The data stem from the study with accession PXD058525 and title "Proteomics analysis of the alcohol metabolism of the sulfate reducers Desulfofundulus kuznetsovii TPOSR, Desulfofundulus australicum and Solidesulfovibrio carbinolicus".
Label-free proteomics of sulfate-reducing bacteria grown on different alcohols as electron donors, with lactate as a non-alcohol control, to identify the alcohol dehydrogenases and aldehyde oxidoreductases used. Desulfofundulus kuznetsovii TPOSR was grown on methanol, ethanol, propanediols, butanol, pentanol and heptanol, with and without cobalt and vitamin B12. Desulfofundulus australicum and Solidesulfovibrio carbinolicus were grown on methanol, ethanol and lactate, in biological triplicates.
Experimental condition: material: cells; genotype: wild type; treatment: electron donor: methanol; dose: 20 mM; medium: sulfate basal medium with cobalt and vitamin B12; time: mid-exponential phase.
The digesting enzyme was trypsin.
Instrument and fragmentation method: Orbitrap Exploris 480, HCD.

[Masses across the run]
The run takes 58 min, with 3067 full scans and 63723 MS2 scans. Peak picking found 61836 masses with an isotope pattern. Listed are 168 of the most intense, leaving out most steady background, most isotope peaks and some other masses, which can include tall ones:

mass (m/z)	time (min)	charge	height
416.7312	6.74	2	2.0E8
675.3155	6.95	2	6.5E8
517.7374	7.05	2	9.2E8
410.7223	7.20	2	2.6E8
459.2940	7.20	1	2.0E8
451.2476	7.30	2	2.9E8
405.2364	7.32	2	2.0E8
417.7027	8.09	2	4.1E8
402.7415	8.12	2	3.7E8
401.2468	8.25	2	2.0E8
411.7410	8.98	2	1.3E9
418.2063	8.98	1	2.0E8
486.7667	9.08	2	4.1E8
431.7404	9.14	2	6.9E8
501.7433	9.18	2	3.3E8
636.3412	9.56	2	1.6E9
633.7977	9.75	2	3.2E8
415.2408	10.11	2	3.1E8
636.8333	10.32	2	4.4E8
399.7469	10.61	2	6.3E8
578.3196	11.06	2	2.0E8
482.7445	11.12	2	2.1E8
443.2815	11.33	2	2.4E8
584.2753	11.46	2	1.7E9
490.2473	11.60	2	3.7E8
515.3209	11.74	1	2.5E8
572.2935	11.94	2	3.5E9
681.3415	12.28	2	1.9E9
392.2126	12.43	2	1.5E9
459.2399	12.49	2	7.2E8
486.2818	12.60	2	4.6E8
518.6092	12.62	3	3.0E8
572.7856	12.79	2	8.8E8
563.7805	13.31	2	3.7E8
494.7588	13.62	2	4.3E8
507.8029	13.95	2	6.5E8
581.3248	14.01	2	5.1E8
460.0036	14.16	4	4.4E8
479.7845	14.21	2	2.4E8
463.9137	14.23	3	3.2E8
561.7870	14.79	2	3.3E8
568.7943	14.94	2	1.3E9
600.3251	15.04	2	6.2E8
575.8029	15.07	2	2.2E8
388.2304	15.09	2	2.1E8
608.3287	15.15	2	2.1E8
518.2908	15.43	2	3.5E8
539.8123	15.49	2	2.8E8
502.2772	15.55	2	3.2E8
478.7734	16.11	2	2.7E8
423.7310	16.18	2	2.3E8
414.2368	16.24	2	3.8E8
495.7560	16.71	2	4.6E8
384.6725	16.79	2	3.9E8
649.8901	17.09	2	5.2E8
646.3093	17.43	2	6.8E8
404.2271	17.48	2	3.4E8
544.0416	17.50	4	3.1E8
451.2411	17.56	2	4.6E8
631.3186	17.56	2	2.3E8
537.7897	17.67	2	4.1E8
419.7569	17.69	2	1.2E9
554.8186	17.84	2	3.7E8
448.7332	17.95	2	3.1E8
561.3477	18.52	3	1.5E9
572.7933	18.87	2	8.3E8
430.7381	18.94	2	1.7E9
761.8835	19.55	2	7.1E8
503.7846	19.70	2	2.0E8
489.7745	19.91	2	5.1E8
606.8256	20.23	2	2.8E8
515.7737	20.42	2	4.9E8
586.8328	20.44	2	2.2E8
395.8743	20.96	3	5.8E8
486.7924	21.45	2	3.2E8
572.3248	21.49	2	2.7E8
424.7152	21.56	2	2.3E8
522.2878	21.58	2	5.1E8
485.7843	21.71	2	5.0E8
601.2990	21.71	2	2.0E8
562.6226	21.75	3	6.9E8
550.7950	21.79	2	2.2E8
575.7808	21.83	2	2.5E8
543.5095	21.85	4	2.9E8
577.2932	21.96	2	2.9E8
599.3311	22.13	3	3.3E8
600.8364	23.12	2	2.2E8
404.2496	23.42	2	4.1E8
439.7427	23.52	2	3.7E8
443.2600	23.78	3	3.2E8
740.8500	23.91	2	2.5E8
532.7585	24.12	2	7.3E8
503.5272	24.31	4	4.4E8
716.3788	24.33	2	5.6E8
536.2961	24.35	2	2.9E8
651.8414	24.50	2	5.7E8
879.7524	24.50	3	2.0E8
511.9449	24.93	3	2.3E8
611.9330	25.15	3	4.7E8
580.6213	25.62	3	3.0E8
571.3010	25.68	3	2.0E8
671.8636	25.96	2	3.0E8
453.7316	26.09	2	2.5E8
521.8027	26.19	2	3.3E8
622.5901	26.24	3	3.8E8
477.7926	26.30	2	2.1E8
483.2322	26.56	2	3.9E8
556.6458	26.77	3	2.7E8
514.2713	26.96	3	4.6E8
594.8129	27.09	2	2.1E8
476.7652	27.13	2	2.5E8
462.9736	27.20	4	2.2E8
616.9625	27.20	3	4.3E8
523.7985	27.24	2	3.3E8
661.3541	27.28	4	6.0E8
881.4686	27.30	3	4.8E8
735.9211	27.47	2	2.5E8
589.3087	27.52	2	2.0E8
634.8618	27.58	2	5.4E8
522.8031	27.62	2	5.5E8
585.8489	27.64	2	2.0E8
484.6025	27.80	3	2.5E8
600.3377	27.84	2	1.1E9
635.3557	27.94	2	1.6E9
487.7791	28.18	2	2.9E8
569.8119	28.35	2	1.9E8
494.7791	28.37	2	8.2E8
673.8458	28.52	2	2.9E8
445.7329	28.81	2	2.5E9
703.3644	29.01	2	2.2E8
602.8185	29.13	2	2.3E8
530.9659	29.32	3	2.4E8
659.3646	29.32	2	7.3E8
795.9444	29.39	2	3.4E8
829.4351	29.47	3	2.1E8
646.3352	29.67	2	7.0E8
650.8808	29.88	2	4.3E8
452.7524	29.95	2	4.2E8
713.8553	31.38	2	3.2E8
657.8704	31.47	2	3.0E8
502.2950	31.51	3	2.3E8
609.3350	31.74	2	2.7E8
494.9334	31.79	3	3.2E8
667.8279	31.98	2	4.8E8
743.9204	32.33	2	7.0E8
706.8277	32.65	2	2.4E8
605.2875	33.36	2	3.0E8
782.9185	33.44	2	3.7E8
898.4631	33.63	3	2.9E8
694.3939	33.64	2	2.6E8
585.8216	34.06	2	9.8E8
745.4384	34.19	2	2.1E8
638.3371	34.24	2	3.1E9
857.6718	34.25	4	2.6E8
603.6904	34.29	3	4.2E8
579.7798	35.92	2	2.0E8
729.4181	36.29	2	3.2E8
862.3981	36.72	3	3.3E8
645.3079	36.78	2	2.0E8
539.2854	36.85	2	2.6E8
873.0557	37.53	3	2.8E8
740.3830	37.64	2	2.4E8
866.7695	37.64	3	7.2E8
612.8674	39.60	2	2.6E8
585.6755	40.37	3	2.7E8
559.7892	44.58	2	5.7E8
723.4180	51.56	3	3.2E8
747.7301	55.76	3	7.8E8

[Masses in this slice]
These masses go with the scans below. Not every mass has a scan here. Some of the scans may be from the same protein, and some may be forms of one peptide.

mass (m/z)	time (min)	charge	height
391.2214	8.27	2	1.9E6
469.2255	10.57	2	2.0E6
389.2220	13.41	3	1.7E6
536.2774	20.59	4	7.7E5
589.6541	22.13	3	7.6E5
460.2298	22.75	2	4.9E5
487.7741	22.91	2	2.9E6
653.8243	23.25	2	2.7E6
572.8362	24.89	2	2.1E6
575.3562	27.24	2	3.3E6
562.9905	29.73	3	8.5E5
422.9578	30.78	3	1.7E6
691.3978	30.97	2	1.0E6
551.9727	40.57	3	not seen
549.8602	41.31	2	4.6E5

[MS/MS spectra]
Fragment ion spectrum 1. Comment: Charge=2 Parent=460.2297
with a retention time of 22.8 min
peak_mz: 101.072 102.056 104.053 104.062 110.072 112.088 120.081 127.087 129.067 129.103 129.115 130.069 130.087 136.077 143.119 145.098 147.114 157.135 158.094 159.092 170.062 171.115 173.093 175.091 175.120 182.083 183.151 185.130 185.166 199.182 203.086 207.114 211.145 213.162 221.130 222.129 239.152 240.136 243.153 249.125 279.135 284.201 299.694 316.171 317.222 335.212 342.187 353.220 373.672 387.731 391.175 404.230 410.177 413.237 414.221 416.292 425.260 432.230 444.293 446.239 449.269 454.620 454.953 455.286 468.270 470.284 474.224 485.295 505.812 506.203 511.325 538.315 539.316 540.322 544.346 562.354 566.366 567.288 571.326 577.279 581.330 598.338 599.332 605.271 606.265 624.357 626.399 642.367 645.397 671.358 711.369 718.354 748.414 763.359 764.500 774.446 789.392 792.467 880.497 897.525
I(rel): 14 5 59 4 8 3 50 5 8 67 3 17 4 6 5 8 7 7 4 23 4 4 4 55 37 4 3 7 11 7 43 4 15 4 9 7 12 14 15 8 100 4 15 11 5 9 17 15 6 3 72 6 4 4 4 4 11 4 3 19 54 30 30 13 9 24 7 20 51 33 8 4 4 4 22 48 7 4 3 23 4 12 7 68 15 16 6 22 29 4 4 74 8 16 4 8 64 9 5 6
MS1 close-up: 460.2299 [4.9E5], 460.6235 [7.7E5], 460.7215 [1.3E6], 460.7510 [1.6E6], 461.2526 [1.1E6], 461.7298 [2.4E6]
Putative peptide: GVWMEAAR, probability 65%; or another sequence or form, probability 35%
Identified fragments:
m/z 102.056: imm(E)
m/z 104.053: imm(M)
m/z 112.088: imm(R-NH3)
m/z 129.103: a2
m/z 129.115: imm(R)
m/z 158.094: y1-NH3
m/z 159.092: imm(W)
m/z 175.120: y1
m/z 373.672: y6-NH3++
m/z 446.239: y4
m/z 474.224: b4
m/z 577.279: y5
m/z 763.359: y6

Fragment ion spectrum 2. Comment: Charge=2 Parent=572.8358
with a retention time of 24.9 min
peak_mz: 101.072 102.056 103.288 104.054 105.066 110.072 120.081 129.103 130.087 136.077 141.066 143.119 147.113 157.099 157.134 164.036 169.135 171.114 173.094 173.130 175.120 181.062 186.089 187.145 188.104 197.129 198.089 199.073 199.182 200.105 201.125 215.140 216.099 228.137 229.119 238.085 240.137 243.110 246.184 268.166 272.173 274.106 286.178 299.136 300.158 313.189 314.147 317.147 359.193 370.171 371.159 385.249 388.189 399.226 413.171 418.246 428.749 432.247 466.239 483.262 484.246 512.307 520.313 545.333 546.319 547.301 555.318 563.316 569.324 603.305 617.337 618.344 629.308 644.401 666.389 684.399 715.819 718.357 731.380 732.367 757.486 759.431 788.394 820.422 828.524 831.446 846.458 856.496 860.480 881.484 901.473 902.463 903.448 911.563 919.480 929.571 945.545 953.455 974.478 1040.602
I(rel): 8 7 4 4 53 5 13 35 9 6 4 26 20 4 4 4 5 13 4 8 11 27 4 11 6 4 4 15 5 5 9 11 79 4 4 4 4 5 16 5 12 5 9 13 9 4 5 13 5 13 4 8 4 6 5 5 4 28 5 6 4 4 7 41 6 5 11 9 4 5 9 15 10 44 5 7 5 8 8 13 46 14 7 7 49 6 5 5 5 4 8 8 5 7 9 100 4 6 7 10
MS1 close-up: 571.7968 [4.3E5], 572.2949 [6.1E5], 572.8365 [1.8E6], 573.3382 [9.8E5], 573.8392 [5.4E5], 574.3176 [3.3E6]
Putative peptide: SQTALVLGEVK, probability 99%
Identified fragments:
m/z 101.072: imm(Q)
m/z 102.056: imm(E)
m/z 129.103: y1-H2O
m/z 130.087: y1-NH3
m/z 143.119: int. LG-CO
m/z 147.113: y1
m/z 171.114: int. LG
m/z 173.094: int. TA
m/z 188.104: a2
m/z 198.089: b2-H2O
m/z 199.073: b2-NH3
m/z 201.125: int. EV-CO
m/z 216.099: b2
m/z 229.119: int. EV
m/z 246.184: y2
m/z 268.166: int. TAL-H2O
m/z 286.178: int. TAL
m/z 299.136: b3-H2O
m/z 300.158: int. LGE
m/z 317.147: b3
m/z 370.171: b4-H2O
m/z 371.159: b4-NH3
m/z 385.249: int. TALV
m/z 388.189: b4
m/z 399.226: int. VLGE
m/z 432.247: y4
m/z 483.262: b5-H2O
m/z 484.246: b5-NH3
m/z 520.313: y10-H2O++
m/z 545.333: y5
m/z 644.401: y6
m/z 757.486: y7
m/z 828.524: y8
m/z 881.484: b9-H2O
m/z 911.563: y9-H2O
m/z 929.571: y9
m/z 1040.602: y10-NH3

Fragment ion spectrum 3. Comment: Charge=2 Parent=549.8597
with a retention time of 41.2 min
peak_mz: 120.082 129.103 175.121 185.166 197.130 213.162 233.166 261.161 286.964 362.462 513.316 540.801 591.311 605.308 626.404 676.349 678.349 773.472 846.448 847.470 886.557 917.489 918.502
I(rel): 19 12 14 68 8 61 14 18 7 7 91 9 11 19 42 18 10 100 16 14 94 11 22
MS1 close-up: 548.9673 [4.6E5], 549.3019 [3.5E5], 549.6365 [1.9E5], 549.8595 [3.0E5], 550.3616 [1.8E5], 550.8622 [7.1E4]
Putative peptide: LVIFLPQLR, probability 95%
Identified fragments:
m/z 120.082: imm(F)
m/z 175.121: y1
m/z 185.166: a2
m/z 213.162: b2
m/z 233.166: int. IF-CO
m/z 261.161: int. IF
m/z 513.316: y4
m/z 626.404: y5
m/z 773.472: y6
m/z 886.557: y7

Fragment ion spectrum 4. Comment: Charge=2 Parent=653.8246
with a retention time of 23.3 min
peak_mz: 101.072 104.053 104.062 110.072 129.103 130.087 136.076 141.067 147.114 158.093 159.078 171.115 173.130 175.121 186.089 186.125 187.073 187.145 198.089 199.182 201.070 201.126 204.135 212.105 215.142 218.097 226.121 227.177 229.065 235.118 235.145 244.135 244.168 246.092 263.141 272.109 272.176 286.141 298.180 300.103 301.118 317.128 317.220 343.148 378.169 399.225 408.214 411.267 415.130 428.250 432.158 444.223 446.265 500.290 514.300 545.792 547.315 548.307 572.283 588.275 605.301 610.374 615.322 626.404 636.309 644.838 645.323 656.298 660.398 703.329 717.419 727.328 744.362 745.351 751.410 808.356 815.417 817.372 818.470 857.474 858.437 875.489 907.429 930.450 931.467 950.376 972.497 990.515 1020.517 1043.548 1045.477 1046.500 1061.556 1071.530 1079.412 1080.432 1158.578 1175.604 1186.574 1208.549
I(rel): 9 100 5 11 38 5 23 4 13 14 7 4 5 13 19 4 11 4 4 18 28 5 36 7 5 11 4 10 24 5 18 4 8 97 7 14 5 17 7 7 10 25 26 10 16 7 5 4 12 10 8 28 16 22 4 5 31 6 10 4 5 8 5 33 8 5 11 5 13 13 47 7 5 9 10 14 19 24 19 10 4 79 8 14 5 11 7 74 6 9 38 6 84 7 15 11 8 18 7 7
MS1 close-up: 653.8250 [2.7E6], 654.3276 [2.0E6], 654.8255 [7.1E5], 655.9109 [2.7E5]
Putative peptide: MNADGTGLTELGK, probability 99%
Identified fragments:
m/z 104.053: imm(M)
m/z 129.103: y1-H2O
m/z 130.087: y1-NH3
m/z 141.067: int. GT-H2O
m/z 147.114: y1
m/z 158.093: int. NA-CO
m/z 159.078: int. GT
m/z 171.115: int. GL
m/z 186.089: int. NA
m/z 186.125: y2-H2O
m/z 187.073: int. AD
m/z 187.145: int. LT-CO
m/z 204.135: y2
m/z 215.142: int. LT
m/z 218.097: a2
m/z 229.065: b2-NH3
m/z 246.092: b2
m/z 300.103: b3-NH3
m/z 301.118: int. NAD
m/z 317.128: b3
m/z 317.220: y3
m/z 415.130: b4-NH3
m/z 428.250: y4-H2O
m/z 432.158: b4
m/z 446.265: y4
m/z 547.315: y5
m/z 660.398: y6
m/z 717.419: y7
m/z 818.470: y8
m/z 857.474: y9-H2O
m/z 875.489: y9
m/z 972.497: y10-H2O
m/z 990.515: y10
m/z 1043.548: y11-H2O
m/z 1061.556: y11
m/z 1158.578: y12-NH3
m/z 1175.604: y12

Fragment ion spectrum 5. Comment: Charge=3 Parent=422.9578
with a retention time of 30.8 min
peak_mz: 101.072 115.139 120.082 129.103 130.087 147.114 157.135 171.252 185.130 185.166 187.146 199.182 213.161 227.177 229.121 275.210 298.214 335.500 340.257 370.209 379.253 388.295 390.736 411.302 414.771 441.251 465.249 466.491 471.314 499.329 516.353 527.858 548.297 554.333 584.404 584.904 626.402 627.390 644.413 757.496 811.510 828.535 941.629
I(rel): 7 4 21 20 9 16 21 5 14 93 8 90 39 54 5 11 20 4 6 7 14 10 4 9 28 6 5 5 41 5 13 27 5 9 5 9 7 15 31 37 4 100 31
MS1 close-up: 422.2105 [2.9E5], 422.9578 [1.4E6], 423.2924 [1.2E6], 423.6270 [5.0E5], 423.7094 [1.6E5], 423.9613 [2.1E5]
Putative peptide: VLLLALQQLKK, probability 99%
Identified fragments:
m/z 101.072: imm(Q)
m/z 129.103: y1-H2O
m/z 130.087: y1-NH3
m/z 147.114: y1
m/z 157.135: int. LA-CO
m/z 185.130: int. LA
m/z 185.166: a2
m/z 199.182: int. LL-CO
m/z 213.161: b2
m/z 227.177: int. LL
m/z 275.210: y2
m/z 298.214: int. LLA
m/z 370.209: int. LQQ
m/z 379.253: y6++
m/z 388.295: y3
m/z 411.302: int. LLLA
m/z 414.771: y7++
m/z 441.251: int. ALQQ
m/z 471.314: y8++
m/z 499.329: y4-NH3
m/z 516.353: y4
m/z 527.858: y9++
m/z 584.404: y10++
m/z 627.390: y5-NH3
m/z 644.413: y5
m/z 757.496: y6
m/z 811.510: y7-NH3
m/z 828.535: y7
m/z 941.629: y8

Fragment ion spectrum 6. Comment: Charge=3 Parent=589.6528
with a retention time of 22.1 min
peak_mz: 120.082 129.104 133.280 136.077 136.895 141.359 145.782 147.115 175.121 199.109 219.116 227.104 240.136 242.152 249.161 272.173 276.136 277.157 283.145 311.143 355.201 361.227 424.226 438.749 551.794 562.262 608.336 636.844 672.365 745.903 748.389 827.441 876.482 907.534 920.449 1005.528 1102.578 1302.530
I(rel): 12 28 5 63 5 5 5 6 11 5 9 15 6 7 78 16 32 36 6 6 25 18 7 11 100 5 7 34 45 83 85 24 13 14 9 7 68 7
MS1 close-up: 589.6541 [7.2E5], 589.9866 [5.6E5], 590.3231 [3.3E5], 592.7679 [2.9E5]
Putative peptide: IYFAGLPEKPANGPHR, probability 98%
Identified fragments:
m/z 120.082: imm(F)
m/z 136.077: imm(Y)
m/z 175.121: y1
m/z 199.109: int. PE-CO
m/z 219.116: int. FA
m/z 227.104: int. PE
m/z 242.152: int. AGL
m/z 249.161: a2
m/z 276.136: int. FAG
m/z 277.157: b2
m/z 283.145: int. YF-CO
m/z 311.143: int. YF
m/z 355.201: int. PEK
m/z 424.226: b3
m/z 438.749: y8++
m/z 551.794: y10++
m/z 608.336: y11++
m/z 636.844: y12++
m/z 672.365: y13++
m/z 745.903: y14++
m/z 748.389: y7
m/z 827.441: y15++
m/z 876.482: y8
m/z 1005.528: y9
m/z 1102.578: y10

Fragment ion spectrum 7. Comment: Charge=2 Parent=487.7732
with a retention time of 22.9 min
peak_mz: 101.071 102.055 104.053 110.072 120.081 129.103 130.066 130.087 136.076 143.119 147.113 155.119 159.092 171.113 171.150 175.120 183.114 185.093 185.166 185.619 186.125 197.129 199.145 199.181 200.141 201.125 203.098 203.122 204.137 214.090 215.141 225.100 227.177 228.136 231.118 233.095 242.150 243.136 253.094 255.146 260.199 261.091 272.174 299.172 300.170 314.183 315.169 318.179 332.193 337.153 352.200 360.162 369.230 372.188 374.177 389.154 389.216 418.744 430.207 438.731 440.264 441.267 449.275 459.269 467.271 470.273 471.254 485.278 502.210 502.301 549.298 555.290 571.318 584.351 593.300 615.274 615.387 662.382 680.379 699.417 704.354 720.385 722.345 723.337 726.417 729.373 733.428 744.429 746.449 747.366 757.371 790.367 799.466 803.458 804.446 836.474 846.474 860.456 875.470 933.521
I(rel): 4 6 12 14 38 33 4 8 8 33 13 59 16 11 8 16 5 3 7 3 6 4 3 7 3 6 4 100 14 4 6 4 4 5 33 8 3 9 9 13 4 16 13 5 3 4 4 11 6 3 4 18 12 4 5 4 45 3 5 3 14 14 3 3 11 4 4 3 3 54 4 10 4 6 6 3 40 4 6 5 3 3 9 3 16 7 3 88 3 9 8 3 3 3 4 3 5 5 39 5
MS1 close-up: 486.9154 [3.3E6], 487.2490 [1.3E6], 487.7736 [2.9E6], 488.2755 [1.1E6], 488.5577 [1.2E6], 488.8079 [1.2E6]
Putative peptide: VMEILGQGK, probability 99%
Identified fragments:
m/z 101.071: imm(Q)
m/z 102.055: imm(E)
m/z 104.053: imm(M)
m/z 129.103: y1-H2O
m/z 130.087: y1-NH3
m/z 143.119: int. LG-CO
m/z 147.113: y1
m/z 171.113: int. LG
m/z 186.125: y2-H2O
m/z 199.181: int. IL-CO
m/z 203.122: a2
m/z 204.137: y2
m/z 215.141: int. EI-CO
m/z 227.177: int. IL
m/z 231.118: b2
m/z 233.095: int. ME-CO
m/z 243.136: int. EI
m/z 261.091: int. ME
m/z 299.172: int. LGQ
m/z 314.183: y3-H2O
m/z 315.169: y3-NH3
m/z 332.193: y3
m/z 360.162: b3
m/z 372.188: y4-NH3
m/z 374.177: int. MEI
m/z 389.216: y4
m/z 485.278: y5-NH3
m/z 502.301: y5
m/z 615.387: y6
m/z 726.417: y7-H2O
m/z 744.429: y7
m/z 875.470: y8

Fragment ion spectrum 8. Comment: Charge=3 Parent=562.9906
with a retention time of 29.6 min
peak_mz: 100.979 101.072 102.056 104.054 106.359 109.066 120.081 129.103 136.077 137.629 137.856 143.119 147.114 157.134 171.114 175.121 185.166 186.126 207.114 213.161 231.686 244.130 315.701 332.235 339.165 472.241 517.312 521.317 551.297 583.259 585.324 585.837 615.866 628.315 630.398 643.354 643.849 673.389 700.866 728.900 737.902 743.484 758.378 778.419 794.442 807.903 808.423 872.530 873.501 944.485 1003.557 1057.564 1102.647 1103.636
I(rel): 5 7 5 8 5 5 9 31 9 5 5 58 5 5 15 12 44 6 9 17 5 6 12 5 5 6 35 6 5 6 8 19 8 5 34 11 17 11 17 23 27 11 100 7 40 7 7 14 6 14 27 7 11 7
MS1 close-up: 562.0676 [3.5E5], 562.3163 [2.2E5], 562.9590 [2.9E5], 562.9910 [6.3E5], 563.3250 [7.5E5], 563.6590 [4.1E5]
Putative peptide: VLEDKVMEILGQGKK, probability 99%
Identified fragments:
m/z 101.072: imm(Q)
m/z 102.056: imm(E)
m/z 104.054: imm(M)
m/z 129.103: y1-H2O
m/z 143.119: int. LG-CO
m/z 147.114: y1
m/z 171.114: int. LG
m/z 185.166: a2
m/z 186.126: int. GK
m/z 213.161: b2
m/z 244.130: int. DK
m/z 315.701: y6++
m/z 332.235: y3
m/z 472.241: int. EDKV
m/z 517.312: y5
m/z 585.324: b5
m/z 585.837: b10++
m/z 615.866: y11++
m/z 630.398: y6
m/z 673.389: y12++
m/z 728.900: y13-H2O++
m/z 737.902: y13++
m/z 743.484: y7
m/z 794.442: y14++
m/z 872.530: y8
m/z 944.485: b8
m/z 1003.557: y9
m/z 1057.564: b9
m/z 1102.647: y10

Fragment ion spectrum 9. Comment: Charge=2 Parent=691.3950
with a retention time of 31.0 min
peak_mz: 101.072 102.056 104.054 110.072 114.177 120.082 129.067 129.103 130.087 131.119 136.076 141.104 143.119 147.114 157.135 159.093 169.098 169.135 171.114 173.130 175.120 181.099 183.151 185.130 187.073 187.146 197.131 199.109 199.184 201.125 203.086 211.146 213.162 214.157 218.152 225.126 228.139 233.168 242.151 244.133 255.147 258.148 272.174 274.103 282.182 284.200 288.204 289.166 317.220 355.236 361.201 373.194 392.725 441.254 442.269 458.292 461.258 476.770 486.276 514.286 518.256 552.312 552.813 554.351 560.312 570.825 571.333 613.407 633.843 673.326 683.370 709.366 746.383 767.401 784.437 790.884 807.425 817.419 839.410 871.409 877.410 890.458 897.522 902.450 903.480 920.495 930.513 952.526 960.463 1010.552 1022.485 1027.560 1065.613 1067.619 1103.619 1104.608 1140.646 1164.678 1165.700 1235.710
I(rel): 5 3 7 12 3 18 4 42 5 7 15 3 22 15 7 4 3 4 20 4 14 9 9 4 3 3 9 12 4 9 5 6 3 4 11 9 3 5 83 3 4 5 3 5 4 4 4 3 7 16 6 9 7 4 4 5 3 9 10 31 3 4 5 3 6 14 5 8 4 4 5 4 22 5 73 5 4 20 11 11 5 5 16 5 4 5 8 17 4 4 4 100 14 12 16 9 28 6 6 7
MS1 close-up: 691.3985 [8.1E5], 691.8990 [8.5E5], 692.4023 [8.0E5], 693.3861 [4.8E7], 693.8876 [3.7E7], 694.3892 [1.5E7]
Putative peptide: IQLPLAGEVTAGGR, probability 99%
Identified fragments:
m/z 101.072: imm(Q)
m/z 102.056: imm(E)
m/z 175.120: y1
m/z 214.157: a2
m/z 225.126: b2-NH3
m/z 242.151: b2
m/z 282.182: int. PLA
m/z 289.166: y3
m/z 355.236: b3
m/z 514.286: y11++
m/z 560.312: y6
m/z 570.825: y12++
m/z 746.383: y8
m/z 817.419: y9
m/z 930.513: y10
m/z 1027.560: y11
m/z 1140.646: y12

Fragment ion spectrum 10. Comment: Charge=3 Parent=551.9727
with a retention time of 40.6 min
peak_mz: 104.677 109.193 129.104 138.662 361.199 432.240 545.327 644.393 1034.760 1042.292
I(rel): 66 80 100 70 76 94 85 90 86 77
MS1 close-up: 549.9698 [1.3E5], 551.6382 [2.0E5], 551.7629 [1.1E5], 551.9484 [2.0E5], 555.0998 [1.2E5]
Putative peptide: EIHFSPQGLVLAWR as its M+1 isotope, probability 90%
Identified fragments:
m/z 361.199: y2
m/z 432.240: y3
m/z 545.327: y4
m/z 644.393: y5

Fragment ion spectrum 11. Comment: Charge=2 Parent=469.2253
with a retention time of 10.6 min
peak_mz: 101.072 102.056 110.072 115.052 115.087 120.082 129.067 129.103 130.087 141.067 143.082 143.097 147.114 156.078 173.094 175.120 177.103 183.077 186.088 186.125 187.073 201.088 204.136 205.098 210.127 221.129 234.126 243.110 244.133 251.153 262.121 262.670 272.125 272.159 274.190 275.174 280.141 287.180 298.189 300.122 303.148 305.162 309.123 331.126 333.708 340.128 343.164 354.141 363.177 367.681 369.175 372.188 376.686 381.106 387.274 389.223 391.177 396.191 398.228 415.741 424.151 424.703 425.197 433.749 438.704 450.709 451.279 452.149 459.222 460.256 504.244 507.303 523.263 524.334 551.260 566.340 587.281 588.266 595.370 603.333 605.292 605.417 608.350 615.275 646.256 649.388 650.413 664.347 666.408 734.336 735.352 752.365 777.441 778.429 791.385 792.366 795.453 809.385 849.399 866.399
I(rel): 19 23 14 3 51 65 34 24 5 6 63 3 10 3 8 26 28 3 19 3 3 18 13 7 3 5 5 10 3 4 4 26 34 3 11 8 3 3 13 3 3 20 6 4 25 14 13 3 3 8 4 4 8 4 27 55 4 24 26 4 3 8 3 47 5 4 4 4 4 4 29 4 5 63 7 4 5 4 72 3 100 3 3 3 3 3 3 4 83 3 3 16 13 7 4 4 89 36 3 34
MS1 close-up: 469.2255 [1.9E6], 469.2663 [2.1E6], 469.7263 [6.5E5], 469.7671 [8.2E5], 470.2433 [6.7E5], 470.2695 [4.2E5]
Putative peptide: AGGFTDNAGK, probability 99%
Identified fragments:
m/z 101.072: a2
m/z 120.082: imm(F)
m/z 129.067: b2
m/z 129.103: y1-H2O
m/z 130.087: y1-NH3
m/z 147.114: y1
m/z 186.088: b3
m/z 186.125: y2-H2O
m/z 204.136: y2
m/z 243.110: int. NAG
m/z 262.121: int. GGF
m/z 275.174: y3
m/z 303.148: y6++
m/z 331.126: int. TDN
m/z 367.681: y7-H2O++
m/z 372.188: y4-NH3
m/z 376.686: y7++
m/z 389.223: y4
m/z 396.191: y8-H2O++
m/z 424.703: y9-H2O++
m/z 425.197: y9-NH3++
m/z 504.244: y5
m/z 587.281: y6-H2O
m/z 588.266: y6-NH3
m/z 605.292: y6
m/z 646.256: b7-NH3
m/z 752.365: y7
m/z 791.385: y8-H2O
m/z 792.366: y8-NH3
m/z 809.385: y8
m/z 866.399: y9
Likely also present: AAEAAHLVR, charge 2, m/z 469.27; its peaks: b2 143.082, y1 175.120, b3 272.125, y2 274.190, b4 343.164, y3 387.274, y4 524.334, b6 551.260, y5 595.370, b7 664.347, y6 666.408, y7 795.453

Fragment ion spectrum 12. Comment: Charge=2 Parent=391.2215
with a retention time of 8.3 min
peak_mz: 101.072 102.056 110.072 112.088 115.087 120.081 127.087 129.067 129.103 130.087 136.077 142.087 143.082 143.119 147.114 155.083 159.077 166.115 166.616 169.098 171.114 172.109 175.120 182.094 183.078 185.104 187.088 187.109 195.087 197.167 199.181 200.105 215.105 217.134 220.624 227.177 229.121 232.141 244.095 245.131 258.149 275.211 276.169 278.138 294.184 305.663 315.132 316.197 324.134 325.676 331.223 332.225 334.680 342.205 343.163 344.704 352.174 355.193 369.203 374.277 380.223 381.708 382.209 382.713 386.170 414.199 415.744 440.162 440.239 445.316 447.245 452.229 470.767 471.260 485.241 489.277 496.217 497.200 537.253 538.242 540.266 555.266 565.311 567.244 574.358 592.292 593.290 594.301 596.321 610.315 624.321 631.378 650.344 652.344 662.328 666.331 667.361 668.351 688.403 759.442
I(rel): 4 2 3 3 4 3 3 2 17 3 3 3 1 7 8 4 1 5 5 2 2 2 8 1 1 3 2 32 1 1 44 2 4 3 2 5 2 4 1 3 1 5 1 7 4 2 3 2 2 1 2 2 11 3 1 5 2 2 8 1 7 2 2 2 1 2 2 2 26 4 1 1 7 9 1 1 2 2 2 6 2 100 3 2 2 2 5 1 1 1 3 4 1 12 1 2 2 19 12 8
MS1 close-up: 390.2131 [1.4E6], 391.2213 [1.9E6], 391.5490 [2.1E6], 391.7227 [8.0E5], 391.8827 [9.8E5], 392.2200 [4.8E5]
Putative peptide: LIDAHGR, probability 99%
Identified fragments:
m/z 110.072: imm(H)
m/z 112.088: imm(R-NH3)
m/z 175.120: y1
m/z 195.087: int. HG
m/z 199.181: a2
m/z 220.624: y4++
m/z 227.177: b2
m/z 229.121: int. ID
m/z 232.141: y2
m/z 278.138: y5++
m/z 324.134: int. DAH
m/z 325.676: y6-H2O++
m/z 334.680: y6++
m/z 342.205: b3
m/z 352.174: y3-NH3
m/z 369.203: y3
m/z 382.713: prec-NH3++
m/z 440.239: y4
m/z 537.253: y5-H2O
m/z 538.242: y5-NH3
m/z 555.266: y5
m/z 650.344: y6-H2O
m/z 668.351: y6
Likely also present: DVQAAGGEAVKK, charge 3, m/z 391.55; its peaks: y1 147.114, b2 215.105, y2 275.211, b3 343.163, y3 374.277, b4 414.199, y4 445.316, b5 485.241, y5 574.358, y6 631.378, y7 688.403, y8 759.442

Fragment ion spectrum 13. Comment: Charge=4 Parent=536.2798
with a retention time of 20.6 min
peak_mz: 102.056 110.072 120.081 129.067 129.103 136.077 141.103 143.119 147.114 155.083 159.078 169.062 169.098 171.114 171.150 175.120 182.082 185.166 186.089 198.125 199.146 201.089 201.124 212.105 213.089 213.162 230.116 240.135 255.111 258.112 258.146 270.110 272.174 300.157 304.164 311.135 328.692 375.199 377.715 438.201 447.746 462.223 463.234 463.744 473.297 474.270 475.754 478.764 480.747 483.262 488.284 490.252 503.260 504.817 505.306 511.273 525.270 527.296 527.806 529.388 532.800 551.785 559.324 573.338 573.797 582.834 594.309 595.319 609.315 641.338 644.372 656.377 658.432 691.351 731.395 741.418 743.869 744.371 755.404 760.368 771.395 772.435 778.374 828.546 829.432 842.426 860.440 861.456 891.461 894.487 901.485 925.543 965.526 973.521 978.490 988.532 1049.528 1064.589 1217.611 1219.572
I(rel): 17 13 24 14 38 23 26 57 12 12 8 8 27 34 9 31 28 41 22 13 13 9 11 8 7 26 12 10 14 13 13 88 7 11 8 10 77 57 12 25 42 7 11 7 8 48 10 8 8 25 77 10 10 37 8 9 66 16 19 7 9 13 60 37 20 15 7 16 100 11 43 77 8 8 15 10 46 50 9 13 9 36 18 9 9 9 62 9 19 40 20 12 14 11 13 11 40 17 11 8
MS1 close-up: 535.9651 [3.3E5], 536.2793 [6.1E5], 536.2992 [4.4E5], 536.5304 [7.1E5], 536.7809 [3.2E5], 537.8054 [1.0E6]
Putative peptide: TQAHRPTWAPAPGDPALAER, probability 99%
Identified fragments:
m/z 102.056: imm(E)
m/z 110.072: imm(H)
m/z 175.120: y1
m/z 212.105: b2-H2O
m/z 213.089: b2-NH3
m/z 230.116: b2
m/z 240.135: int. APA
m/z 270.110: int. PGD
m/z 304.164: y2
m/z 328.692: y6++
m/z 375.199: y3
m/z 438.201: int. PAPGD
m/z 463.234: y9++
m/z 480.747: b8-H2O++
m/z 488.284: y4
m/z 490.252: y10-NH3++
m/z 525.270: b9++
m/z 559.324: y5
m/z 573.797: b10++
m/z 594.309: b5
m/z 609.315: b11++
m/z 656.377: y6
m/z 691.351: b6
m/z 743.869: b14++
m/z 744.371: b14++ isotope
m/z 771.395: y7
m/z 978.490: b8
m/z 1049.528: b9
m/z 1217.611: b11
Likely also present: GLEQAVVAER, charge 2, m/z 536.30; its peaks: b2 171.114, b3 300.157, y4 474.270, y5 573.338, y6 644.372, y7 772.435

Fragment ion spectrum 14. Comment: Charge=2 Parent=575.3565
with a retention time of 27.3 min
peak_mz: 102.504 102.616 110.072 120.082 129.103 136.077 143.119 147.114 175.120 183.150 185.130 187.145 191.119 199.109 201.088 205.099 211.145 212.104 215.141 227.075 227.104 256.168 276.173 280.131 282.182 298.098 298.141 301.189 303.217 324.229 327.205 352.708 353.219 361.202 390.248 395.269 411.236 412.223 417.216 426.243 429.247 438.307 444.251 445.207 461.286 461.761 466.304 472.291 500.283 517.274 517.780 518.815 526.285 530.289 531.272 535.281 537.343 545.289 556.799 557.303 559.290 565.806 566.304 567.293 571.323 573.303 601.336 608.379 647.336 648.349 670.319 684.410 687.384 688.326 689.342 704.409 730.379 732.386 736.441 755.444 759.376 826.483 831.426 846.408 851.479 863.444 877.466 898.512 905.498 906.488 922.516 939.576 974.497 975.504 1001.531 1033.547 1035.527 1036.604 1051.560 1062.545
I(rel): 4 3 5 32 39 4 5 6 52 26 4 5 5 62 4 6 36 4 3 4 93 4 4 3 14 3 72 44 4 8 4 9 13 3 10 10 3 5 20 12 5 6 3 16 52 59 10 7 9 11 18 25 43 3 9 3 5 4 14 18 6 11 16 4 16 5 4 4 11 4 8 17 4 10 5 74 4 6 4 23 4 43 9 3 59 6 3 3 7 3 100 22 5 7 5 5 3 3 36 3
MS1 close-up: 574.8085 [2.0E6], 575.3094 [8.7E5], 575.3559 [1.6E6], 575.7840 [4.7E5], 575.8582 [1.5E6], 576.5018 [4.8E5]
Putative peptide: LPLAALAAQPGK, probability 99%
Identified fragments:
m/z 129.103: y1-H2O
m/z 147.114: y1
m/z 183.150: a2
m/z 211.145: b2
m/z 256.168: int. LAA
m/z 282.182: int. PLA
m/z 301.189: y3
m/z 324.229: b3
m/z 327.205: int. AALA
m/z 353.219: int. PLAA
m/z 395.269: b4
m/z 411.236: y4-H2O
m/z 412.223: y4-NH3
m/z 429.247: y4
m/z 438.307: a5
m/z 466.304: b5
m/z 500.283: y5
m/z 518.815: y11++
m/z 537.343: int. PLAALA
m/z 571.323: y6
m/z 684.410: y7
m/z 755.444: y8
m/z 826.483: y9
m/z 939.576: y10
Likely also present: FGLTEEPSLR, charge 2, m/z 574.81; its peaks: y1 175.120, b2 205.099, y4 472.291, y5 601.336, y6 730.379, y7 831.426, y9 1001.531

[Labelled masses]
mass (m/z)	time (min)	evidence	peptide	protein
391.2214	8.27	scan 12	LIDAHGR	Biopolymer transporter Tol (A0A4P6HLT8)
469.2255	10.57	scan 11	AGGFTDNAGK	Polysaccharide biosynthesis protein (A0A4V0YRB3)
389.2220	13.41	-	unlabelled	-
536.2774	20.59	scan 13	TQAHRPTWAPAPGDPALAER	Biopolymer transporter Tol (A0A4P6HLT8)
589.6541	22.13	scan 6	IYFAGLPEKPANGPHR	Biopolymer transporter Tol (A0A4P6HLT8)
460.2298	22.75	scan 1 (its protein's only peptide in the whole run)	GVWMEAAR (uncertain)	Rrf2 family transcriptional regulator (A0A4P6HYB5), if the peptide is right (rests on one peptide)
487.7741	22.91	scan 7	VMEILGQGK	Anti-sigma factor antagonist (A0A4P6HQ49)
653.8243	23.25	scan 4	MNADGTGLTELGK	Biopolymer transporter Tol (A0A4P6HLT8)
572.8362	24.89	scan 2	SQTALVLGEVK	Polysaccharide biosynthesis protein (A0A4V0YRB3)
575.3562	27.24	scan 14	LPLAALAAQPGK	Biopolymer transporter Tol (A0A4P6HLT8)
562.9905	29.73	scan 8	VLEDKVMEILGQGKK	Anti-sigma factor antagonist (A0A4P6HQ49)
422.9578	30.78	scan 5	VLLLALQQLKK	Anti-sigma factor antagonist (A0A4P6HQ49)
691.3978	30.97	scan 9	IQLPLAGEVTAGGR	Polysaccharide biosynthesis protein (A0A4V0YRB3)
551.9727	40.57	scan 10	EIHFSPQGLVLAWR as its M+1 isotope	Biopolymer transporter Tol (A0A4P6HLT8)
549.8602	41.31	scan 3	LVIFLPQLR	Polysaccharide biosynthesis protein (A0A4V0YRB3)

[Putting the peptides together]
- Scans 2, 3, 9 and 11: 4 peptides of Polysaccharide biosynthesis protein (C3Y92_18945, A0A4V0YRB3, Solidesulfovibrio carbinolicus). These scans cover residues 83-96, 127-137, 157-166 and 240-248 of its 288 residues.
- Scans 4, 6, 10, 12, 13 and 14: 6 peptides of Biopolymer transporter Tol (C3Y92_06515, A0A4P6HLT8, Solidesulfovibrio carbinolicus). These scans cover residues 91-122, 193-206, 269-275, 362-377 and 381-393 of its 403 residues.
- Scans 5, 7 and 8: 3 peptides of Anti-sigma factor antagonist (C3Y92_08855, A0A4P6HQ49, Solidesulfovibrio carbinolicus). These scans cover residues 27-41 and 60-70 of its 111 residues.